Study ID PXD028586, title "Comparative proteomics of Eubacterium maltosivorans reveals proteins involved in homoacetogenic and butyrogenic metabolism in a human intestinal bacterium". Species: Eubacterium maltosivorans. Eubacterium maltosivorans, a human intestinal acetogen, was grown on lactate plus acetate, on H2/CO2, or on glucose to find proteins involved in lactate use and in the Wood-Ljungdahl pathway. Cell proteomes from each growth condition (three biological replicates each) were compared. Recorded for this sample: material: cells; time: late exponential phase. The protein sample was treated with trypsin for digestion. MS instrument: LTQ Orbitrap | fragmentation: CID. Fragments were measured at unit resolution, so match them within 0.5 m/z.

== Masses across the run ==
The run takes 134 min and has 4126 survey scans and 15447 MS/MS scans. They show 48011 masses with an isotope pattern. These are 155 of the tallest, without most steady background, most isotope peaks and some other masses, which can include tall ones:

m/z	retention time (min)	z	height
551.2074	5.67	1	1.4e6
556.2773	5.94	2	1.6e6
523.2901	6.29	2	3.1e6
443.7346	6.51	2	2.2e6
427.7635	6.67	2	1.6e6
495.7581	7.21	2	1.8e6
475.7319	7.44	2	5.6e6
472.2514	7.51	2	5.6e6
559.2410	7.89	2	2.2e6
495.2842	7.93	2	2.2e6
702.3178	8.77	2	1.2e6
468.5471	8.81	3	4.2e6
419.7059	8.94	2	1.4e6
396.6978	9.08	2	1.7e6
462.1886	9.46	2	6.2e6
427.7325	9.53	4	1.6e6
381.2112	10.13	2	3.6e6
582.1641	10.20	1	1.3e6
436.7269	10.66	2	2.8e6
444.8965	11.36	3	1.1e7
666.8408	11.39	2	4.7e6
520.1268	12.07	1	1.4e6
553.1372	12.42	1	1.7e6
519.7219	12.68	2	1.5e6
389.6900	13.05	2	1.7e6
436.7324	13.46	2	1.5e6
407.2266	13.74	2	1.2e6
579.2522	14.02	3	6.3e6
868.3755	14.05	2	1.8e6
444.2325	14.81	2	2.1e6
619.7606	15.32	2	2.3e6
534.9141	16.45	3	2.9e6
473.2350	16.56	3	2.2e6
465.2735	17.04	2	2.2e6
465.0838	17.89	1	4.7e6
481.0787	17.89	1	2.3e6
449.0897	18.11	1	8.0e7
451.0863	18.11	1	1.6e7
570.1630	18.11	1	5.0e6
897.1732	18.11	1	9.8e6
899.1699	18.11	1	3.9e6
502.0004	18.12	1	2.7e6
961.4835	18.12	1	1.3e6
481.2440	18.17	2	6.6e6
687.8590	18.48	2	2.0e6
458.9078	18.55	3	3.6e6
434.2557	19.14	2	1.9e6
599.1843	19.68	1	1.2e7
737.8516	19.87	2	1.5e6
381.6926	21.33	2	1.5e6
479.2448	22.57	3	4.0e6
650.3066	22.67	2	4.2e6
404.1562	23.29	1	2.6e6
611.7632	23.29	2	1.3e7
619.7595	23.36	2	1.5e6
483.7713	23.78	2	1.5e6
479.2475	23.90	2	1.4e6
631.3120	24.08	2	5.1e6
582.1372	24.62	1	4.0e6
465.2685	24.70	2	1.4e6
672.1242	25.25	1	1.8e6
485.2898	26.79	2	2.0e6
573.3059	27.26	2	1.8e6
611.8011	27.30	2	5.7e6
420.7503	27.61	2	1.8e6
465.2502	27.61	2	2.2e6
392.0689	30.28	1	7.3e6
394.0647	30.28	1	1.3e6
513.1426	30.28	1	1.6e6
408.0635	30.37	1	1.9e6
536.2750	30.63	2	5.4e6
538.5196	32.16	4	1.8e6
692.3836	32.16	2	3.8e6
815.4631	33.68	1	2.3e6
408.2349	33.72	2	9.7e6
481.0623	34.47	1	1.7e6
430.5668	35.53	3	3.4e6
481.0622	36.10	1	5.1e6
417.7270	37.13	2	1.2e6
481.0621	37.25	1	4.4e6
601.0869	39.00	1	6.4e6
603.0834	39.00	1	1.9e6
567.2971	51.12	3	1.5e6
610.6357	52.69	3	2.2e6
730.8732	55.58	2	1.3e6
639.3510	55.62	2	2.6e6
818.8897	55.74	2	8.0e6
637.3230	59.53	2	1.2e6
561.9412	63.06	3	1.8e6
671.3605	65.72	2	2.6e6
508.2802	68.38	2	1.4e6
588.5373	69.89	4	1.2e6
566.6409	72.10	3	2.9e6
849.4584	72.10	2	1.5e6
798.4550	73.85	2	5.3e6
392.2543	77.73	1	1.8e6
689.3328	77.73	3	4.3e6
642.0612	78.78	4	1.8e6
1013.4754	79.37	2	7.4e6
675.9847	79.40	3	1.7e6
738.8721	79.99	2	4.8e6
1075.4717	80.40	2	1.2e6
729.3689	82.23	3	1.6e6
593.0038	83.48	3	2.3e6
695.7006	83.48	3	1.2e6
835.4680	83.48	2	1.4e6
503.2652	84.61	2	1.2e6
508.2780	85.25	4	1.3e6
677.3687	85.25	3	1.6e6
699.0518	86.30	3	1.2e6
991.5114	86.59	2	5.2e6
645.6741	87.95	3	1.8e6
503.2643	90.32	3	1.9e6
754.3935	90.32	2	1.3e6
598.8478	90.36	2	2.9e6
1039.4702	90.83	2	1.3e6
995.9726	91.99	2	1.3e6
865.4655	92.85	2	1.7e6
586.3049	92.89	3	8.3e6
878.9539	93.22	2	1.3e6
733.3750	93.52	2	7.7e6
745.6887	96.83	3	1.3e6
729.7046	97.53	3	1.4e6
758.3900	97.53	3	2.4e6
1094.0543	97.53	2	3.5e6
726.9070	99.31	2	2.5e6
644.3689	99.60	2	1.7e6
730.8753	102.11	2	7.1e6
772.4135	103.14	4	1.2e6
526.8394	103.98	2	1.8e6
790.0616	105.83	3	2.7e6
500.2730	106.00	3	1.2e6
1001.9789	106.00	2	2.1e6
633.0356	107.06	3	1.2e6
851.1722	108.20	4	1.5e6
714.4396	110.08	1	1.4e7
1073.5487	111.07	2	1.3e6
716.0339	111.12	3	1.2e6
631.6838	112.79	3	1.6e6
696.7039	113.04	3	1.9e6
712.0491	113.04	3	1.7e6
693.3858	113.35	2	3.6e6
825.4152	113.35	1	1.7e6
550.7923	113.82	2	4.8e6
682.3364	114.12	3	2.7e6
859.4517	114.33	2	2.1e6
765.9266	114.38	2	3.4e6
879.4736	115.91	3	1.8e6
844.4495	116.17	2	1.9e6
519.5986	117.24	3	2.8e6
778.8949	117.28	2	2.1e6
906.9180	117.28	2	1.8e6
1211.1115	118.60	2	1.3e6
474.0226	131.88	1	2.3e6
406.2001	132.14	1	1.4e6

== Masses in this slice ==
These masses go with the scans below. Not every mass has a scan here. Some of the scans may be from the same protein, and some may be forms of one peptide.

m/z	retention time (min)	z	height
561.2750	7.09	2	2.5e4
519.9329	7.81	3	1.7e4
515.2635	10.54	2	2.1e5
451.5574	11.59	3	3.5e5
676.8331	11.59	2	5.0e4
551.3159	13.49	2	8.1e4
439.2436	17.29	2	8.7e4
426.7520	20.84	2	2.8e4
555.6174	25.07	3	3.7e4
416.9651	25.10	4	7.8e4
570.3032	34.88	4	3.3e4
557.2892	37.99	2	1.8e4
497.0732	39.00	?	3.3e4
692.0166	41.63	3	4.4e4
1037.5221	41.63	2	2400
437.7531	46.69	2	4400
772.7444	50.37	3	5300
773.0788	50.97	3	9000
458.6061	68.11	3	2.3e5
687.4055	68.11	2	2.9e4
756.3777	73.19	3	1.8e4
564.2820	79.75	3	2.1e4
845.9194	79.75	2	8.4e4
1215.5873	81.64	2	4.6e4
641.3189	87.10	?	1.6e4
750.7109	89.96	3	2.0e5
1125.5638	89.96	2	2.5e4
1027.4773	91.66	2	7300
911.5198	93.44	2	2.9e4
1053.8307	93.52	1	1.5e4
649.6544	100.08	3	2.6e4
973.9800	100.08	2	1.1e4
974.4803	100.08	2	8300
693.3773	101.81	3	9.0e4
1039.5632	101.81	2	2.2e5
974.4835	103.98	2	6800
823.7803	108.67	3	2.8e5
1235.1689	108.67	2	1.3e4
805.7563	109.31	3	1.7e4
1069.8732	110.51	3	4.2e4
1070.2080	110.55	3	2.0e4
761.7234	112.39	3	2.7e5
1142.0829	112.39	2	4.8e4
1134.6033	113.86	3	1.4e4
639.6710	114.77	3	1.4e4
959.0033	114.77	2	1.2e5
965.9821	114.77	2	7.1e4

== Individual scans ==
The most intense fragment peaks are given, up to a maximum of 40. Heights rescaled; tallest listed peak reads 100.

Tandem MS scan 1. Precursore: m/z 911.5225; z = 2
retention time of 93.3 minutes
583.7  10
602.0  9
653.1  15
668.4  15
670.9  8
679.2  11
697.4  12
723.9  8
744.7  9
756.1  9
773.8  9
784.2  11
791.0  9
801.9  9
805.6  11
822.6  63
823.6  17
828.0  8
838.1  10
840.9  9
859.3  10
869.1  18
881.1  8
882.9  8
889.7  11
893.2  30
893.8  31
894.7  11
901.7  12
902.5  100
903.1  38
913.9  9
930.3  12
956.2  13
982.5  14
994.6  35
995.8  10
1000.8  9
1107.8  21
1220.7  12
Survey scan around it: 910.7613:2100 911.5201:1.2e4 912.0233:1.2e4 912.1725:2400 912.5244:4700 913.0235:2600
Best candidate: EIEDDLITAPIKPVIR (probable)
Protein: Stage 0 sporulation protein (CPZ25_013060, A0A4P9C9W2)
Fragment ions: 602.0 is b5 or y11-H2O++, 668.4 is y12++, 697.4 is b6-H2O, 822.6 is y7, 823.6 is y7 iso1, 893.8 is y8, 894.7 is y8 iso1, 902.5 is p-H2O++, 982.5 is b9-H2O, 994.6 is y9, 995.8 is y9 iso1, 1107.8 is y10, 1220.7 is y11

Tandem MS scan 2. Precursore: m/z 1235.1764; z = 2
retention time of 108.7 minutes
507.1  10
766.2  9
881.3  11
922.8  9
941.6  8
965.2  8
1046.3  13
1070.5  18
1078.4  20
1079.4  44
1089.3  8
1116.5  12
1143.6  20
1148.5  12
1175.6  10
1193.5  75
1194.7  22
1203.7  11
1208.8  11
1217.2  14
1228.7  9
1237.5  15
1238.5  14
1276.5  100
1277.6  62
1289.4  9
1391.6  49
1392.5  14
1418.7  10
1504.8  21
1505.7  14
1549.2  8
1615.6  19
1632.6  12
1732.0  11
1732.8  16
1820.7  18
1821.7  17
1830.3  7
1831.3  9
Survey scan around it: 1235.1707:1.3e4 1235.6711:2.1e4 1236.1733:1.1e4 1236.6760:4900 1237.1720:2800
Best candidate: ALKPAGTVVQLDPQESADFLLEK (probable)
Protein: Electron transfer flavoprotein small subunit (CPZ25_015215, A0A4P9CAI9)
Fragment ions: 965.2 is b10, 1078.4 is b11, 1079.4 is y20++, 1175.6 is b12-H2O, 1193.5 is b12, 1276.5 is y11, 1277.6 is y11 iso1, 1391.6 is y12, 1392.5 is y12 iso1, 1418.7 is b14, 1504.8 is y13, 1505.7 is y13 iso1, 1615.6 is y14-NH3, 1632.6 is y14, 1820.7 is b18, 1821.7 is b18 iso1

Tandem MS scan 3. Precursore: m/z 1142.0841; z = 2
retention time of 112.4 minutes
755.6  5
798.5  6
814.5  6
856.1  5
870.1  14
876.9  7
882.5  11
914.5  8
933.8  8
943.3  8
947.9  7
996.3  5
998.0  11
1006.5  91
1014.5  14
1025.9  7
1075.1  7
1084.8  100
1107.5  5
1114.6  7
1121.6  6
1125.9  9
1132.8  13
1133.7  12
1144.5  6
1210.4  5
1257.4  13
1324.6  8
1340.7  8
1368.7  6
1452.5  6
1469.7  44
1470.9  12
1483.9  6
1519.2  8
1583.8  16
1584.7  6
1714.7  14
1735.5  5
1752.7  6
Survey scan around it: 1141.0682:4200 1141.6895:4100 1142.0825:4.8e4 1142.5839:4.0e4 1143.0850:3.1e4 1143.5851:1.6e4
Best candidate: DGVPSIMNPDDKAGLEAALELK (secure)
Protein: Electron transfer flavoprotein small subunit (CPZ25_015215, A0A4P9CAI9)
Fragment ions: 814.5 is b8, 882.5 is b18-H2O++, 914.5 is y17++, 943.3 is y9, 947.9 is b19++, 1006.5 is y19++, 1014.5 is y10, 1084.8 is y21++, 1132.8 is p-H2O++, 1257.4 is y12, 1340.7 is b13, 1452.5 is y14-NH3, 1469.7 is y14, 1583.8 is y15, 1584.7 is y15 iso1, 1714.7 is y16

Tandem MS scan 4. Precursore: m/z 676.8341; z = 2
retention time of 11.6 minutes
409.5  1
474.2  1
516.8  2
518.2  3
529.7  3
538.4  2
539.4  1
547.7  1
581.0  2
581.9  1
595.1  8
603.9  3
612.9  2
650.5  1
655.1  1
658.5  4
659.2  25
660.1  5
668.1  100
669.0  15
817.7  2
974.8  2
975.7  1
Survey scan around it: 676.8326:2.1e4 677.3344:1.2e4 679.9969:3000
Best candidate: QYEDRYHTIK (probable)
Protein: Electron transfer flavoprotein small subunit (CPZ25_015215, A0A4P9CAI9)
Fragment ions: 518.2 is b4-H2O, 612.9 is y9++, 668.1 is p-H2O++

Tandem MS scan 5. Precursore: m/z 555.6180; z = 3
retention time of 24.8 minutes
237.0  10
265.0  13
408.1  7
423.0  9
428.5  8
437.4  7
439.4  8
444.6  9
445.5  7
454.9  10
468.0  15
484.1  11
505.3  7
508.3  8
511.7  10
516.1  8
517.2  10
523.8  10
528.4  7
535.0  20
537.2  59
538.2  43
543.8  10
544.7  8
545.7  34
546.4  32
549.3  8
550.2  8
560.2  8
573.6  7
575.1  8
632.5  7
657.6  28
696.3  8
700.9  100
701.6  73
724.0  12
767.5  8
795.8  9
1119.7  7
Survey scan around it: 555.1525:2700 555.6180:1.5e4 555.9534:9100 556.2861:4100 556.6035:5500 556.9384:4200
Best candidate: TYSGHPGGLKEVTYR (secure)
Protein: Large ribosomal subunit protein uL13 (rplM, A0A4V1GM15)
Fragment ions: 265.0 is b2 or b5-H2O++, 439.4 is y3, 454.9 is y7++, 468.0 is y13+++, 511.7 is y9++, 528.4 is b5-H2O, 546.4 is b5, 560.2 is y10++, 657.6 is y12++, 700.9 is y13++, 1119.7 is y10

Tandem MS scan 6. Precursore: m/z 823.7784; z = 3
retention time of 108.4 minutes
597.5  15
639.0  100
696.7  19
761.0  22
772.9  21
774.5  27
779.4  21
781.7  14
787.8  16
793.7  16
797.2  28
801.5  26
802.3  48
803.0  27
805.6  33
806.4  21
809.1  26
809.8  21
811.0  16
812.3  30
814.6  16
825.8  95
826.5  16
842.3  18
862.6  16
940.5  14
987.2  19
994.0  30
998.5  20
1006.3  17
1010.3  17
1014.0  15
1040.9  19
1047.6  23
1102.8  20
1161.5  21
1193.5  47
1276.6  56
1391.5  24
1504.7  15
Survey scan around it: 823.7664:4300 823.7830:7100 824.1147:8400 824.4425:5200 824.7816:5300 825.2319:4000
Same neutral mass as scan 2, at another charge and at about the same time. The peaks in common include scan 2's b12, y11, y12 and y13.
Best candidate: ALKPAGTVVQLDPQESADFLLEK (probable)
Protein: Electron transfer flavoprotein small subunit (CPZ25_015215, A0A4P9CAI9)
Fragment ions: 597.5 is b12++, 639.0 is y11++, 696.7 is y12++, 774.5 is b15++, 1040.9 is b20++, 1161.5 is y10-H2O, 1193.5 is b12, 1276.6 is y11, 1391.5 is y12, 1504.7 is y13

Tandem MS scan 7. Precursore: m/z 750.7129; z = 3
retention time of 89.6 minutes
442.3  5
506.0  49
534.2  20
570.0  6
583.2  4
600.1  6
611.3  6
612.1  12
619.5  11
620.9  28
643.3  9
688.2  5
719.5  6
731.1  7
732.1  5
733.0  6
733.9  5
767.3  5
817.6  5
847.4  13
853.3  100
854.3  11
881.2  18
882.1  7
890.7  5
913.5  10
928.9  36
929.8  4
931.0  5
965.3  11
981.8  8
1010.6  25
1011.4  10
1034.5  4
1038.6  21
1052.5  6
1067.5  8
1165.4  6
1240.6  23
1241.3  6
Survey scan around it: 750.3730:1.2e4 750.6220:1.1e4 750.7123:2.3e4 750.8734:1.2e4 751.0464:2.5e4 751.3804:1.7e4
Best candidate: DATGAHITVVSMGPPQADDVLR (probable)
Protein: Electron transfer flavoprotein small subunit (CPZ25_015215, A0A4P9CAI9)
Fragment ions: 506.0 is y9++, 534.2 is y10++, 620.9 is b13++, 643.3 is y12++, 767.3 is b8, 817.6 is b17++, 913.5 is y8, 981.8 is b20++ or y19++, 1010.6 is y9, 1011.4 is y9 iso1, 1034.5 is b11-H2O, 1038.6 is b21++, 1052.5 is b11, 1067.5 is y10, 1240.6 is b13

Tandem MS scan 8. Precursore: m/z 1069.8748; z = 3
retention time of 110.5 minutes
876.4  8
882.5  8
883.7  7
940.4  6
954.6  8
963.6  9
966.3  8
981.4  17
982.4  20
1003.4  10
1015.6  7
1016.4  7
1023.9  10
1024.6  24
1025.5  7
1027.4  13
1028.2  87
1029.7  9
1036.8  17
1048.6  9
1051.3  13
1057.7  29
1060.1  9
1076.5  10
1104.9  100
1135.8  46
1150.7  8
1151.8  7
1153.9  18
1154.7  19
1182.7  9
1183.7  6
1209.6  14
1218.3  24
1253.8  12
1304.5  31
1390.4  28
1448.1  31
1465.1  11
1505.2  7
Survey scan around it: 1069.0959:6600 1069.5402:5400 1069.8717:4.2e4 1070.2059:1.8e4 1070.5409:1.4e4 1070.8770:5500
Best candidate: QAIDGDTAQVGPQIAEHLN[Deamidated]IPNVSYAEDIK (uncertain) / QAIDGDTAQVGPQ[Deamidated]IAEHLNIPNVSYAEDIK (outside chance) / QAIDGDTAQVGPQIAEHLNIPNVSYAEDIK with an M+1 precursor (outside chance)
Protein: Electron transfer flavoprotein small subunit (CPZ25_015215, A0A4P9CAI9)
Fragment ions (best match): 882.5 is b9-H2O, 982.4 is b10-NH3, 1028.2 is y18++, 1076.5 is y19++ or b21-H2O++, 1104.9 is y20++, 1135.8 is y10, 1154.7 is y21++, 1304.5 is y24++, 1448.1 is y27++, 1505.2 is y28++

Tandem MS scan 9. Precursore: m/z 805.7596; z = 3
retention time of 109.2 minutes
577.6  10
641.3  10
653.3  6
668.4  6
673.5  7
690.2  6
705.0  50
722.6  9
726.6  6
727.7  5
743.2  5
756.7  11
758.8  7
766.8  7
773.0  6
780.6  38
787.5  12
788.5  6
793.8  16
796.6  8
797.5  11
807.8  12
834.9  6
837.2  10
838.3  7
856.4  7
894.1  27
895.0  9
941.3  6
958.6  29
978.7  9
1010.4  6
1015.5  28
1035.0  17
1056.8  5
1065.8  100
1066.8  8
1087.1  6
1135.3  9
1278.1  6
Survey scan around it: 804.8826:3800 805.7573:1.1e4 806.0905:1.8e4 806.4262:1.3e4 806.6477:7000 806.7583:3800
Best candidate: VWTLENIDVDTSNIGLKGSPTR (probable)
Protein: Electron transfer flavoprotein small subunit (CPZ25_015215, A0A4P9CAI9)
Fragment ions: 673.5 is y13++, 705.0 is y20-H2O+++, 773.0 is y21+++, 780.6 is y15++, 797.5 is y8-H2O, 837.2 is y16++, 856.4 is b7, 894.1 is y17++, 958.6 is y18++, 978.7 is b18++, 1015.5 is y19++, 1065.8 is y20++

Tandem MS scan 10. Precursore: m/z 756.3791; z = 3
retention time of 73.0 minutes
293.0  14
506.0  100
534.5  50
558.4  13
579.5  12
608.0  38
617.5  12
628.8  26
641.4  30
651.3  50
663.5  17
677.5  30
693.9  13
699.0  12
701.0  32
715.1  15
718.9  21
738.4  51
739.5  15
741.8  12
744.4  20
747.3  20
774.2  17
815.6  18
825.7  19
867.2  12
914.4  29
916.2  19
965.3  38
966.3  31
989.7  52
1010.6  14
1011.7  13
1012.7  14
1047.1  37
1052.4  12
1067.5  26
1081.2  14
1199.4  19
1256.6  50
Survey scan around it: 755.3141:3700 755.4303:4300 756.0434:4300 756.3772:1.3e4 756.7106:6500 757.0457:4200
Best candidate: DATGAHITVVSM[Oxidation]GPPQADDVLR with an M+1 precursor (probable)
Protein: Electron transfer flavoprotein small subunit (CPZ25_015215, A0A4P9CAI9)
Fragment ions: 506.0 is y9++, 534.5 is y10++, 608.0 is y11++, 628.8 is b13++, 641.4 is y18+++, 651.3 is y12++, 677.5 is b14++, 701.0 is y13++, 825.7 is b17++, 965.3 is b10, 989.7 is b20++ or y19++, 1010.6 is y9, 1052.4 is b11, 1067.5 is y10, 1199.4 is b12, 1256.6 is b13

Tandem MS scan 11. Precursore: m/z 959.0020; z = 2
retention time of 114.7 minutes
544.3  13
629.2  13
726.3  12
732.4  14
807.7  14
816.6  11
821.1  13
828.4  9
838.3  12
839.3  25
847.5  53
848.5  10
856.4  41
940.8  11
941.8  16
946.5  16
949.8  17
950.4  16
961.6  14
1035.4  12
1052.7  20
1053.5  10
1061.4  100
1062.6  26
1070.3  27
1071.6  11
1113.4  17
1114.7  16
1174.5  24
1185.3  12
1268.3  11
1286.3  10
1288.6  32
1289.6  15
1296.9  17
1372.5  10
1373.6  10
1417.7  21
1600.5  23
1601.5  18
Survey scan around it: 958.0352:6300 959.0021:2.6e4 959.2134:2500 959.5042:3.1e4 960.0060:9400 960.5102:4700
Best candidate: VWTLENIDVDTSNIGLK (secure)
Protein: Electron transfer flavoprotein small subunit (CPZ25_015215, A0A4P9CAI9)
Fragment ions: 544.3 is y5, 629.2 is b5, 726.3 is b6-NH3, 732.4 is y7, 816.6 is y15++, 828.4 is a7, 838.3 is b7-H2O, 839.3 is b7-NH3, 847.5 is y8, 848.5 is y8 iso1, 856.4 is b7, 946.5 is y9, 949.8 is p-H2O++, 1053.5 is b9-NH3, 1061.4 is y10, 1062.6 is y10 iso1, 1070.3 is b9, 1174.5 is y11, 1288.6 is y12, 1289.6 is y12 iso1, 1417.7 is y13, 1600.5 is b14, 1601.5 is b14 iso1

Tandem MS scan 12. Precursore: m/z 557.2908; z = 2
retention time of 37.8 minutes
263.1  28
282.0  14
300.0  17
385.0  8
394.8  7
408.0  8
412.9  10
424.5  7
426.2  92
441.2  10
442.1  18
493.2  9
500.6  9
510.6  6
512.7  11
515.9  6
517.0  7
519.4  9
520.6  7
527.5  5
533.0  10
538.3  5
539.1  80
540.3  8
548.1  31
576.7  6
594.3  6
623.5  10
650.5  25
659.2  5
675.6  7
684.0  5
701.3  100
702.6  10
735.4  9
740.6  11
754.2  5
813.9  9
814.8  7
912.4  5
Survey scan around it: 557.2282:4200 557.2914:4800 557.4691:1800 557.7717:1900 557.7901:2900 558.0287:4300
Best candidate: EAVLPGSPGMR (uncertain)
Protein: Dephospho-CoA kinase (coaE, A0A4P9CBP2), if the peptide is right
Fragment ions: 282.0 is b3-H2O, 300.0 is b3, 408.0 is y8++, 412.9 is b4, 442.1 is y4-H2O, 548.1 is p-H2O++, 701.3 is y7

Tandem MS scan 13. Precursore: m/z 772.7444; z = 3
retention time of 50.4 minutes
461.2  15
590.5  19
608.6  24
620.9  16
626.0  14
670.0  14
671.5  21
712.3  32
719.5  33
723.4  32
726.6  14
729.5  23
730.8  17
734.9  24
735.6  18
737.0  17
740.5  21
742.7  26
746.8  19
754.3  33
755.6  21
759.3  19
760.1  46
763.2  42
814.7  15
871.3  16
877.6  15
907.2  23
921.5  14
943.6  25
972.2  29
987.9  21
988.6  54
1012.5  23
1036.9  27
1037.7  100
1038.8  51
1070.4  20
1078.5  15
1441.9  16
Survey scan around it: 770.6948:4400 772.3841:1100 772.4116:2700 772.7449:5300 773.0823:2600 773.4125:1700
Best candidate: LKVYAGNEHPHAAQ[Deamidated]KPEALEI (uncertain) / LKVYAGNEHPHAAQKPEALEI with an M+1 precursor (outside chance)
Protein: Large ribosomal subunit protein uL13 (rplM, A0A4V1GM15)
Fragment ions (best match): 671.5 is y6, 759.3 is b14++, 814.7 is b15-H2O++, 907.2 is y17++, 972.2 is b18++, 988.6 is y18++, 1012.5 is b9, 1070.4 is y10, 1441.9 is y13

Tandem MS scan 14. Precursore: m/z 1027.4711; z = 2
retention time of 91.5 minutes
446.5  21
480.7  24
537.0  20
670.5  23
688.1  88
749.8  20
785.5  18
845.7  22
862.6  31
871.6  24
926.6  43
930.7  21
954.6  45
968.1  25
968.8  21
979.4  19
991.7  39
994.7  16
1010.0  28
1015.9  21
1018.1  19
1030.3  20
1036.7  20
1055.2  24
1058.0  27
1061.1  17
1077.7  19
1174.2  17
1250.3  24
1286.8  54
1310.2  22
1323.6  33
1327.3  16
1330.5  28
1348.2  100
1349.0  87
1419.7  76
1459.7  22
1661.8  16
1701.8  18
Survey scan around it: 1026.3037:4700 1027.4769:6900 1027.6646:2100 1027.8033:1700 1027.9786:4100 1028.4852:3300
Best candidate: LTDGTFAPLNNDAEDSFAR (probable)
Protein: Peptidase S8/S53 domain-containing protein (CPZ25_011795, A0A4P9C8S4)
Fragment ions: 785.5 is b8-H2O, 1330.5 is b13, 1349.0 is y12, 1419.7 is y13, 1459.7 is b14, 1661.8 is b16

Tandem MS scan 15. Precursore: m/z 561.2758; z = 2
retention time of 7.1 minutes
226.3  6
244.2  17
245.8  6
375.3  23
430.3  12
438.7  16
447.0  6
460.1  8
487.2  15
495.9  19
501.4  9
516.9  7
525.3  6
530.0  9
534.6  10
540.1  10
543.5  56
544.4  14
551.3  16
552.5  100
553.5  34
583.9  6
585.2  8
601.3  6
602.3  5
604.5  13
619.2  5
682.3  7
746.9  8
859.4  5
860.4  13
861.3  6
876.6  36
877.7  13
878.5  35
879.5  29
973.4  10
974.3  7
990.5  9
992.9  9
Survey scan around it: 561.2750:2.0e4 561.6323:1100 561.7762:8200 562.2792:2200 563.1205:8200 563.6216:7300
Best candidate: MNSNATKMPK (secure)
Protein: Large ribosomal subunit protein uL13 (rplM, A0A4V1GM15)
Fragment ions: 226.3 is y2-H2O, 244.2 is y2, 375.3 is y3, 430.3 is b4-NH3, 438.7 is y8++, 495.9 is y9++, 552.5 is p-H2O++, 601.3 is b6-H2O, 604.5 is y5, 619.2 is b6, 860.4 is b8-H2O, 861.3 is b8-H2O iso1, 876.6 is y8, 877.7 is y8 iso1, 878.5 is b8, 990.5 is y9

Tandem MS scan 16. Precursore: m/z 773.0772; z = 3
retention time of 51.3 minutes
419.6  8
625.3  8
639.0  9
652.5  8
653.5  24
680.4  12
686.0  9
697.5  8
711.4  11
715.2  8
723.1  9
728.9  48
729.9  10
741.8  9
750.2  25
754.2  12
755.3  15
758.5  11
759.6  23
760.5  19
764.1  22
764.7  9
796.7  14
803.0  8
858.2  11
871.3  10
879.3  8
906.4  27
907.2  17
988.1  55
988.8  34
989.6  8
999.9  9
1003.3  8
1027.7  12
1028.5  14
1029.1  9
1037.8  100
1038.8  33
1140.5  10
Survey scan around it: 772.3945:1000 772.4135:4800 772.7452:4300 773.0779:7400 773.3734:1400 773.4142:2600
Best candidate: LKVYAGNEHPHAAQKPEALEI with an M+2 precursor (uncertain) / LKVYAGN[Deamidated]EHPHAAQKPEALEI with an M+1 precursor (outside chance) / LKVYAGNEHPHAAQ[Deamidated]KPEALEI with an M+1 precursor (outside chance)
Protein: Large ribosomal subunit protein uL13 (rplM, A0A4V1GM15)
Fragment ions (best match): 652.5 is y12++, 728.9 is b20+++, 871.3 is y16++ or b16++, 906.4 is y17++, 988.1 is y18++, 1028.5 is b19++ or y19-H2O++, 1037.8 is y19++

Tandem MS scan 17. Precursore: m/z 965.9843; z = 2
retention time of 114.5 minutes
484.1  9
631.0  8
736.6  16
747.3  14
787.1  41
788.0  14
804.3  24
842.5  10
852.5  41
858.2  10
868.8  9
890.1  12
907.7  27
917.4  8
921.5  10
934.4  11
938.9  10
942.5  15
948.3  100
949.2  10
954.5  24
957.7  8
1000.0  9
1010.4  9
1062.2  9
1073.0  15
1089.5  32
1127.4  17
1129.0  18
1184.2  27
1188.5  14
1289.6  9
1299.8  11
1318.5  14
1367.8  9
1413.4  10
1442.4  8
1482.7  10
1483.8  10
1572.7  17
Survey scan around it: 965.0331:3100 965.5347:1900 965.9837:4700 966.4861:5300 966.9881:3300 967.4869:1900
Best candidate: VQMPC[Propionamide]LVTALGEMNTPR (probable)
Protein: Electron transfer flavoprotein small subunit (CPZ25_015215, A0A4P9CAI9)
Fragment ions: 747.3 is y6, 787.1 is y14++, 804.3 is y7, 842.5 is b7, 852.5 is y15++, 917.4 is y8, 1089.5 is y10, 1127.4 is b10, 1188.5 is y11, 1572.7 is y14

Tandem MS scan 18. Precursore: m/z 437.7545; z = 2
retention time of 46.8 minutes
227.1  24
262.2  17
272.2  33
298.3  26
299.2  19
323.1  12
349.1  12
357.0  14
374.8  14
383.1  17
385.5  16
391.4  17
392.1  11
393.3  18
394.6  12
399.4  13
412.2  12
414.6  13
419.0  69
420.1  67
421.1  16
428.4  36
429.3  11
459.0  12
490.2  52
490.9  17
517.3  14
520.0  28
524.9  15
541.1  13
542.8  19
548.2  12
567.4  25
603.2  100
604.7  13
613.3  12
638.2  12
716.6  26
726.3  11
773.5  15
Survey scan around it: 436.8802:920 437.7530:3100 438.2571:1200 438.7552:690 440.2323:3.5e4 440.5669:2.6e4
Best candidate: TGIIDISR (secure)
Protein: NAD-dependent malic enzyme (CPZ25_001580, A0A4P9C439)
Fragment ions: 262.2 is y2, 272.2 is b3, 428.4 is p-H2O++, 490.2 is y4, 603.2 is y5, 613.3 is b6, 716.6 is y6, 773.5 is y7

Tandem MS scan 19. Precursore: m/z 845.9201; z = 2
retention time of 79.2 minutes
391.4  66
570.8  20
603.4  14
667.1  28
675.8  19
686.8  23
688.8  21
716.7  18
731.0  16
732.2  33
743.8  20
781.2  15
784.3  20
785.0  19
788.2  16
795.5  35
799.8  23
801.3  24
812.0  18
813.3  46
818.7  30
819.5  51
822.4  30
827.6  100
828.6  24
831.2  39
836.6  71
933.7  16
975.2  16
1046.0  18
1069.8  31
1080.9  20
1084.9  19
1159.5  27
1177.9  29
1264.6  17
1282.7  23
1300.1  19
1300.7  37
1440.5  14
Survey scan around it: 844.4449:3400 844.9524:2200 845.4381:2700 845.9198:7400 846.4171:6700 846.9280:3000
Best candidate: EALAM[Oxidation]GADEAILVTDR (probable)
Protein: Electron transfer flavoprotein small subunit (CPZ25_015215, A0A4P9CAI9)
Fragment ions: 391.4 is y3, 603.4 is y5, 716.7 is y6, 836.6 is p-H2O++, 1159.5 is y11, 1282.7 is b13-H2O, 1300.7 is b13

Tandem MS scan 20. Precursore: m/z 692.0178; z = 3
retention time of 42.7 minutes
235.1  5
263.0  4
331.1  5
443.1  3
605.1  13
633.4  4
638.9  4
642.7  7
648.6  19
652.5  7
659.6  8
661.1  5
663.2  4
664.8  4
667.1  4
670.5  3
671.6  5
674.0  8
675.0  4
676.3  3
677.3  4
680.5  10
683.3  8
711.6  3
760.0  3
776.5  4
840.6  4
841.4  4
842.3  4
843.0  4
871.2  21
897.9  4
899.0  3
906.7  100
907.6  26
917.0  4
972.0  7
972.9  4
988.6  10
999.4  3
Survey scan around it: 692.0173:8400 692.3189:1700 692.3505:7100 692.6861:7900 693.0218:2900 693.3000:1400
Best candidate: VYAGNEHPHAAQKPEALEI (probable)
Protein: Large ribosomal subunit protein uL13 (rplM, A0A4V1GM15)
Fragment ions: 235.1 is a2, 263.0 is b2, 605.1 is y17+++, 648.6 is b18+++, 652.5 is y12++, 871.2 is y16++, 906.7 is y17++, 972.0 is b18++

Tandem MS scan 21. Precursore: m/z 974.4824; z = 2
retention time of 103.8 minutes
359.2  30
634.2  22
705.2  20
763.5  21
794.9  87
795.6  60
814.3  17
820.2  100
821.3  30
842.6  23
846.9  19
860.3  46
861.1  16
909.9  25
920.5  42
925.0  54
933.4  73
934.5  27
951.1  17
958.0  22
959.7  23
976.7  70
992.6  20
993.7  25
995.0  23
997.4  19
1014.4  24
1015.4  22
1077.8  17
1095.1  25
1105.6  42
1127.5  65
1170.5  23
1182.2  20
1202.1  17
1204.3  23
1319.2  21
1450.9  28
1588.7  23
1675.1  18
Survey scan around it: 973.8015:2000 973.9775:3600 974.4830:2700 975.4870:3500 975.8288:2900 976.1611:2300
Best candidate: VQMPC[Propionamide]LVTALGEM[Oxidation]NTPR with an M+1 precursor (secure)
Protein: Electron transfer flavoprotein small subunit (CPZ25_015215, A0A4P9CAI9)
Fragment ions: 359.2 is b3, 634.2 is y5, 763.5 is y6, 794.9 is y14++, 814.3 is a7, 820.2 is y7, 821.3 is y7 iso1, 842.6 is b7, 860.3 is y15++, 933.4 is y8, 934.5 is y8 iso1, 997.4 is b9-NH3, 1014.4 is b9, 1105.6 is y10, 1127.5 is b10, 1204.3 is y11, 1588.7 is y14

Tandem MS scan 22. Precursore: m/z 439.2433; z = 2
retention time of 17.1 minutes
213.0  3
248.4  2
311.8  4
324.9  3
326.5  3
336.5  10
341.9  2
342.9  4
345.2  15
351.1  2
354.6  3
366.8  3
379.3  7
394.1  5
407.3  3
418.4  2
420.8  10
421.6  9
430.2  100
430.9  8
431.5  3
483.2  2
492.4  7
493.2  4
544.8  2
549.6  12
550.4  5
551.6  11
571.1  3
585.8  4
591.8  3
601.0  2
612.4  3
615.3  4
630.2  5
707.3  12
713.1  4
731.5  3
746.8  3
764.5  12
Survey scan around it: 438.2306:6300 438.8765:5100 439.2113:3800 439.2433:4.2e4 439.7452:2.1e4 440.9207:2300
Best candidate: LGSQIMTK (secure)
Protein: Large ribosomal subunit protein uL13 (rplM, A0A4V1GM15)
Fragment ions: 345.2 is y6-H2O++, 379.3 is y3, 430.2 is p-H2O++, 492.4 is y4, 612.4 is b6-H2O, 707.3 is y6, 731.5 is b7, 764.5 is y7

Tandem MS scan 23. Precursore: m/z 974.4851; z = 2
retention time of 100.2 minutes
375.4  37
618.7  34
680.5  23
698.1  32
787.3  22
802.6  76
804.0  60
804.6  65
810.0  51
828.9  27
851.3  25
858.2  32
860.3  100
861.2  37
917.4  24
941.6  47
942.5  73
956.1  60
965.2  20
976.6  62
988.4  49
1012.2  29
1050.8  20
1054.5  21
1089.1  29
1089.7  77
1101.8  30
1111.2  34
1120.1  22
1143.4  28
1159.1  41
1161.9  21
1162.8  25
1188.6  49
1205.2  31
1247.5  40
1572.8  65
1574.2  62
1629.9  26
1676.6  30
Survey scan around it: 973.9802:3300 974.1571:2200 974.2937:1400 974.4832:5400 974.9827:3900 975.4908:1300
Best candidate: VQM[Oxidation]PC[Propionamide]LVTALGEMNTPR with an M+1 precursor (secure)
Protein: Electron transfer flavoprotein small subunit (CPZ25_015215, A0A4P9CAI9)
Fragment ions: 375.4 is b3, 787.3 is y7-NH3 or y14++, 804.6 is y7, 860.3 is y15++, 917.4 is y8, 965.2 is p-H2O++, 988.4 is y9, 1089.7 is y10, 1143.4 is b10, 1188.6 is y11, 1572.8 is y14

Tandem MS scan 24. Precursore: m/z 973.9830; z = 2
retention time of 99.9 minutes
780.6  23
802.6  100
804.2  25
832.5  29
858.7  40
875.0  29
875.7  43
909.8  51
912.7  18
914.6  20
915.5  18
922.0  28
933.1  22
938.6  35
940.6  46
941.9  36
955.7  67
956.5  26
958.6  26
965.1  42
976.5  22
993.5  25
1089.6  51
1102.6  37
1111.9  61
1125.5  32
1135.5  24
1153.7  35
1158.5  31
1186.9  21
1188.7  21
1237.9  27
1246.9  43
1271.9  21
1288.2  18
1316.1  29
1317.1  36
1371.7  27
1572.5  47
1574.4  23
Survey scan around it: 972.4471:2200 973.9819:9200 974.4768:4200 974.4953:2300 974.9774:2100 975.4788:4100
Relative to scan 17, the neutral mass is about 16.00 Da heavier. Shared peaks include scan 17's y7, y10 and y11. Moved by the same mass: scan 17's b7 to 858.7.
Best candidate: VQM[Oxidation]PC[Propionamide]LVTALGEMNTPR (probable)
Protein: Electron transfer flavoprotein small subunit (CPZ25_015215, A0A4P9CAI9)
Fragment ions: 804.2 is y7, 858.7 is b7, 965.1 is p-H2O++, 1089.6 is y10, 1188.7 is y11

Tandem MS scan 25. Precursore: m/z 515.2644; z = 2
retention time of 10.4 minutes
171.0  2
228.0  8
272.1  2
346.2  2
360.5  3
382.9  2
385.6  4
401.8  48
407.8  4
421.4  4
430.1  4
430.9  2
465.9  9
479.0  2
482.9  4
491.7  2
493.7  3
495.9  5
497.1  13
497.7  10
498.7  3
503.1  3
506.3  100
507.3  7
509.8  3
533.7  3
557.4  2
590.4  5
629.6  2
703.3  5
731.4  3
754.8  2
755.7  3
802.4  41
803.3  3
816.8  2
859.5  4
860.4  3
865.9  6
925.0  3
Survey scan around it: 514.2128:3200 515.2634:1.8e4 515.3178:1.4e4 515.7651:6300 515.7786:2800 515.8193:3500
Best candidate: no reliable match

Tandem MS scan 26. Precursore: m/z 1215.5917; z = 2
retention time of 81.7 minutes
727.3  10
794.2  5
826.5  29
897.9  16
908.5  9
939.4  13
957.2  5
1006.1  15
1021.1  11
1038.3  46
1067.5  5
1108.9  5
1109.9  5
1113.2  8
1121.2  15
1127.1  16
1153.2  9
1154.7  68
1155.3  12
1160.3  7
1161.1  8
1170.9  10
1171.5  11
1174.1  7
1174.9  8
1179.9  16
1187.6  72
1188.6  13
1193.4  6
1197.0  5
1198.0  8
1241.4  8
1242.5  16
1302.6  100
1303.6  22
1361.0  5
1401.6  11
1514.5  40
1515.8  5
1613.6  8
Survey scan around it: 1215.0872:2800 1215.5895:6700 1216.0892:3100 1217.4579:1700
Best candidate: not identified

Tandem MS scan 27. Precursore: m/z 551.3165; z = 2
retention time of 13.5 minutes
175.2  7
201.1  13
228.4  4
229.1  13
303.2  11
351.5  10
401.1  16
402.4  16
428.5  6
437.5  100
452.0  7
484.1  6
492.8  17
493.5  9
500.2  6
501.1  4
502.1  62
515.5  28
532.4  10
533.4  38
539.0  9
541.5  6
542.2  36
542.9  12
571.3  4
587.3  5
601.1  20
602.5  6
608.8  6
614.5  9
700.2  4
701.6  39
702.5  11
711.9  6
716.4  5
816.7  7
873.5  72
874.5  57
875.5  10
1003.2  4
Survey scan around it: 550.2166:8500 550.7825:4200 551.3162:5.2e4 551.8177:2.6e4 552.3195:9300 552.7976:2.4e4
Best candidate: VEGDSVIVKR (secure)
Protein: Electron transfer flavoprotein small subunit (CPZ25_015215, A0A4P9CAI9)
Fragment ions: 175.2 is y1, 201.1 is a2, 229.1 is b2, 303.2 is y2, 351.5 is y6++, 401.1 is b4, 402.4 is y3, 437.5 is y8++, 492.8 is y9-H2O++, 502.1 is y9++, 515.5 is y4, 542.2 is p-H2O++, 587.3 is b6, 614.5 is y5, 700.2 is b7, 701.6 is y6, 702.5 is y6 iso1, 816.7 is y7, 873.5 is y8

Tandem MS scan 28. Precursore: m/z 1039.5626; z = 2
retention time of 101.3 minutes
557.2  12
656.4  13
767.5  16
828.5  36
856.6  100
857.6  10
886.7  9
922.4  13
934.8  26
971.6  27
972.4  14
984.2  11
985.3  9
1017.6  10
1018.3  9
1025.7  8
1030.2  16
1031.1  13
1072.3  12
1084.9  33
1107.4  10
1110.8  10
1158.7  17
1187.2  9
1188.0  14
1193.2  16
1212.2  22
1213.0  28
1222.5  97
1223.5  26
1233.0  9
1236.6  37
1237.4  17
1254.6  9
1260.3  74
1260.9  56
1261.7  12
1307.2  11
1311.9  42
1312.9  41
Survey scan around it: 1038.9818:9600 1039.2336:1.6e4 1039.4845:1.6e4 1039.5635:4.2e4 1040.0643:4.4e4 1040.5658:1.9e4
Best candidate: [Gln->pyro-Glu]-QVPDTNEVKLDPVTGTLIR (probable)
Protein: Electron transfer flavoprotein small subunit (CPZ25_015215, A0A4P9CAI9)
Fragment ions: 767.5 is b7, 828.5 is y15++, 856.6 is y8, 857.6 is y8 iso1, 934.8 is y17++, 971.6 is y9, 972.4 is y9 iso1, 984.2 is y18++, 1084.9 is y10, 1213.0 is y11, 1222.5 is b11, 1223.5 is b11 iso1, 1311.9 is y12, 1312.9 is y12 iso1

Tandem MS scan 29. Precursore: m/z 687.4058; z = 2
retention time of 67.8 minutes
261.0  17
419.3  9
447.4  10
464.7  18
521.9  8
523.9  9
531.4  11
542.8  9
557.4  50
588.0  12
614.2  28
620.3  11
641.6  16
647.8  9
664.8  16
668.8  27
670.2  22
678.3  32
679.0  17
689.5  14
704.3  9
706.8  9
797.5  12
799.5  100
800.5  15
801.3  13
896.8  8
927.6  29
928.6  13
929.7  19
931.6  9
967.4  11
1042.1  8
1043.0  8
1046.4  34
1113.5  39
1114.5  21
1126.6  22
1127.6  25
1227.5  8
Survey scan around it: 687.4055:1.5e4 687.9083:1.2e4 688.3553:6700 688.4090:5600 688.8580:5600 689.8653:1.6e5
Best candidate: FLADKPELLVTK (secure)
Protein: Large ribosomal subunit protein uL13 (rplM, A0A4V1GM15)
Fragment ions: 261.0 is b2, 419.3 is a4, 521.9 is y9++, 557.4 is y10++, 614.2 is y11++ or b11++, 678.3 is p-H2O++, 799.5 is y7, 800.5 is y7 iso1, 927.6 is y8, 928.6 is y8 iso1, 1113.5 is y10, 1114.5 is y10 iso1, 1126.6 is b10, 1227.5 is b11

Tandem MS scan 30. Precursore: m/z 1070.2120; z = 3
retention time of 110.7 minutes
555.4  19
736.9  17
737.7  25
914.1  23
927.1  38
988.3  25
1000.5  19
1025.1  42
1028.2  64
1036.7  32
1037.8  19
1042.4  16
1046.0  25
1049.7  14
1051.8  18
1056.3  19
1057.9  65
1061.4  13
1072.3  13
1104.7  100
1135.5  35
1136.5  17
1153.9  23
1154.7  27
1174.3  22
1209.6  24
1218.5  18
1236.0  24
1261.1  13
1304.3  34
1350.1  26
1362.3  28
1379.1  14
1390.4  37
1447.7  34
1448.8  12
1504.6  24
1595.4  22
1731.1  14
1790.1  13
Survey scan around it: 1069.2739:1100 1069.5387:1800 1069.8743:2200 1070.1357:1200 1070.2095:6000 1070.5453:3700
Best candidate: QAIDGDTAQVGPQIAEHLNIPNVSYAEDIK with an M+2 precursor (favoured) / Q[Deamidated]AIDGDTAQVGPQIAEHLNIPNVSYAEDIK with an M+1 precursor (outside chance)
Protein: Electron transfer flavoprotein small subunit (CPZ25_015215, A0A4P9CAI9)
Fragment ions (best match): 736.9 is y20+++, 914.1 is b18-H2O++, 927.1 is y26+++, 1036.7 is b20++, 1056.3 is b11, 1104.7 is y20++, 1135.5 is y10, 1136.5 is y10 iso1, 1153.9 is y21++, 1218.5 is y22++, 1304.3 is y24++, 1390.4 is y26++, 1447.7 is y27++, 1504.6 is y28++

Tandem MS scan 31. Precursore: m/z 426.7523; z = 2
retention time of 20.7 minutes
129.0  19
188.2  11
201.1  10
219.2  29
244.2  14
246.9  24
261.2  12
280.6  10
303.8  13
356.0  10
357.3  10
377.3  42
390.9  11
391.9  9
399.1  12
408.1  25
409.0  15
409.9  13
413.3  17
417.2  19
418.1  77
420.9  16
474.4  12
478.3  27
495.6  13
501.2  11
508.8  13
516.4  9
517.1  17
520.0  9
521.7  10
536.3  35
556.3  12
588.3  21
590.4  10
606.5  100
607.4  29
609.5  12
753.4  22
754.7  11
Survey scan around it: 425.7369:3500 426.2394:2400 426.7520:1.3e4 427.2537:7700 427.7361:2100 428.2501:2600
Best candidate: VFKSFPK (probable)
Protein: Electron transfer flavoprotein small subunit (CPZ25_015215, A0A4P9CAI9)
Fragment ions: 129.0 is y1-H2O, 219.2 is a2, 244.2 is y2, 303.8 is y5++, 357.3 is b3-H2O, 377.3 is y6++, 418.1 is p-H2O++, 478.3 is y4, 606.5 is y5, 607.4 is y5 iso1, 609.5 is b5, 753.4 is y6

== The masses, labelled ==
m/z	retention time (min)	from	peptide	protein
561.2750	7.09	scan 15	MNSNATKMPK	rplM
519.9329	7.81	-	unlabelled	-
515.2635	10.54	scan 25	unlabelled	-
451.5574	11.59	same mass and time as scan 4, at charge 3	QYEDRYHTIK	Electron transfer flavoprotein small subunit (A0A4P9CAI9)
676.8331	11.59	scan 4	QYEDRYHTIK	Electron transfer flavoprotein small subunit (A0A4P9CAI9)
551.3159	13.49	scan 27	VEGDSVIVKR	Electron transfer flavoprotein small subunit (A0A4P9CAI9)
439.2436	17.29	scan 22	LGSQIMTK	rplM
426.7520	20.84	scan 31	VFKSFPK	Electron transfer flavoprotein small subunit (A0A4P9CAI9)
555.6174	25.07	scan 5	TYSGHPGGLKEVTYR	rplM
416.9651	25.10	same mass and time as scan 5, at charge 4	TYSGHPGGLKEVTYR	rplM
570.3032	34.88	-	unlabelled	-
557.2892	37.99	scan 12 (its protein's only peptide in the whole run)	EAVLPGSPGMR (only a guess)	coaE, if the peptide is right (rests on one peptide)
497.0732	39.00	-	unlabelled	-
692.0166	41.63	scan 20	VYAGNEHPHAAQKPEALEI	rplM
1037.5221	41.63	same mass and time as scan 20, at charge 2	VYAGNEHPHAAQKPEALEI	rplM
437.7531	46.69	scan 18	TGIIDISR	NAD-dependent malic enzyme (A0A4P9C439)
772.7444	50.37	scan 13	LKVYAGNEHPHAAQ[Deamidated]KPEALEI (uncertain)	rplM
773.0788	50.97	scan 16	LKVYAGNEHPHAAQKPEALEI with an M+2 precursor (uncertain)	rplM
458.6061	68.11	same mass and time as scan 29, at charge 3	FLADKPELLVTK	rplM
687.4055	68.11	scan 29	FLADKPELLVTK	rplM
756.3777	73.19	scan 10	DATGAHITVVSM[Oxidation]GPPQADDVLR with an M+1 precursor	Electron transfer flavoprotein small subunit (A0A4P9CAI9)
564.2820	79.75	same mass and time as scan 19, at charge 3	EALAM[Oxidation]GADEAILVTDR	Electron transfer flavoprotein small subunit (A0A4P9CAI9)
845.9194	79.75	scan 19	EALAM[Oxidation]GADEAILVTDR	Electron transfer flavoprotein small subunit (A0A4P9CAI9)
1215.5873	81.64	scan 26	unlabelled	-
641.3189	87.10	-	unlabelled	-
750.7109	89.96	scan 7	DATGAHITVVSMGPPQADDVLR	Electron transfer flavoprotein small subunit (A0A4P9CAI9)
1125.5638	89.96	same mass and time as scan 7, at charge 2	DATGAHITVVSMGPPQADDVLR	Electron transfer flavoprotein small subunit (A0A4P9CAI9)
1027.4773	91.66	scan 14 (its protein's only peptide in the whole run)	LTDGTFAPLNNDAEDSFAR	Peptidase S8/S53 domain-containing protein (A0A4P9C8S4) (rests on one peptide)
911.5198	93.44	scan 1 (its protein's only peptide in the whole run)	EIEDDLITAPIKPVIR	Stage 0 sporulation protein (A0A4P9C9W2) (rests on one peptide)
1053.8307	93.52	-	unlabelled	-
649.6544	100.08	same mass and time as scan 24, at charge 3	VQM[Oxidation]PC[Propionamide]LVTALGEMNTPR	Electron transfer flavoprotein small subunit (A0A4P9CAI9)
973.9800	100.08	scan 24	VQM[Oxidation]PC[Propionamide]LVTALGEMNTPR	Electron transfer flavoprotein small subunit (A0A4P9CAI9)
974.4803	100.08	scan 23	VQM[Oxidation]PC[Propionamide]LVTALGEMNTPR with an M+1 precursor	Electron transfer flavoprotein small subunit (A0A4P9CAI9)
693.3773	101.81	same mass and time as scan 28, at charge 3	[Gln->pyro-Glu]-QVPDTNEVKLDPVTGTLIR	Electron transfer flavoprotein small subunit (A0A4P9CAI9)
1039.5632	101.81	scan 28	[Gln->pyro-Glu]-QVPDTNEVKLDPVTGTLIR	Electron transfer flavoprotein small subunit (A0A4P9CAI9)
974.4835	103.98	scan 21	VQMPC[Propionamide]LVTALGEM[Oxidation]NTPR with an M+1 precursor	Electron transfer flavoprotein small subunit (A0A4P9CAI9)
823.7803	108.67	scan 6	ALKPAGTVVQLDPQESADFLLEK	Electron transfer flavoprotein small subunit (A0A4P9CAI9)
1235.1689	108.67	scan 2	ALKPAGTVVQLDPQESADFLLEK	Electron transfer flavoprotein small subunit (A0A4P9CAI9)
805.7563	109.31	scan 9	VWTLENIDVDTSNIGLKGSPTR	Electron transfer flavoprotein small subunit (A0A4P9CAI9)
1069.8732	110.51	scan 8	QAIDGDTAQVGPQIAEHLN[Deamidated]IPNVSYAEDIK (uncertain)	Electron transfer flavoprotein small subunit (A0A4P9CAI9)
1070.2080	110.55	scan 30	QAIDGDTAQVGPQIAEHLNIPNVSYAEDIK with an M+2 precursor (uncertain)	Electron transfer flavoprotein small subunit (A0A4P9CAI9)
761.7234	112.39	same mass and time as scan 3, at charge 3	DGVPSIMNPDDKAGLEAALELK	Electron transfer flavoprotein small subunit (A0A4P9CAI9)
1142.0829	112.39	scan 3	DGVPSIMNPDDKAGLEAALELK	Electron transfer flavoprotein small subunit (A0A4P9CAI9)
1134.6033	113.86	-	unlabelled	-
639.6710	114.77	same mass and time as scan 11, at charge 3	VWTLENIDVDTSNIGLK	Electron transfer flavoprotein small subunit (A0A4P9CAI9)
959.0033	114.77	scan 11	VWTLENIDVDTSNIGLK	Electron transfer flavoprotein small subunit (A0A4P9CAI9)
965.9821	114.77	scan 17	VQMPC[Propionamide]LVTALGEMNTPR	Electron transfer flavoprotein small subunit (A0A4P9CAI9)

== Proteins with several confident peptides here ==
- Scans 2, 3, 4, 6, 7, 8, 9, 10, 11, 17, 19, 21, 23, 24, 27, 28, 30 and 31: 12 peptides of Electron transfer flavoprotein small subunit (CPZ25_015215, A0A4P9CAI9). These scans cover residues 9-87, 118-184 and 202-253 of its 260 residues.
- Scans 5, 13, 15, 16, 20, 22 and 29: 6 peptides of Large ribosomal subunit protein uL13 (rplM, A0A4V1GM15). These scans cover residues 1-10, 79-93, 95-106 and 117-145 of its 145 residues.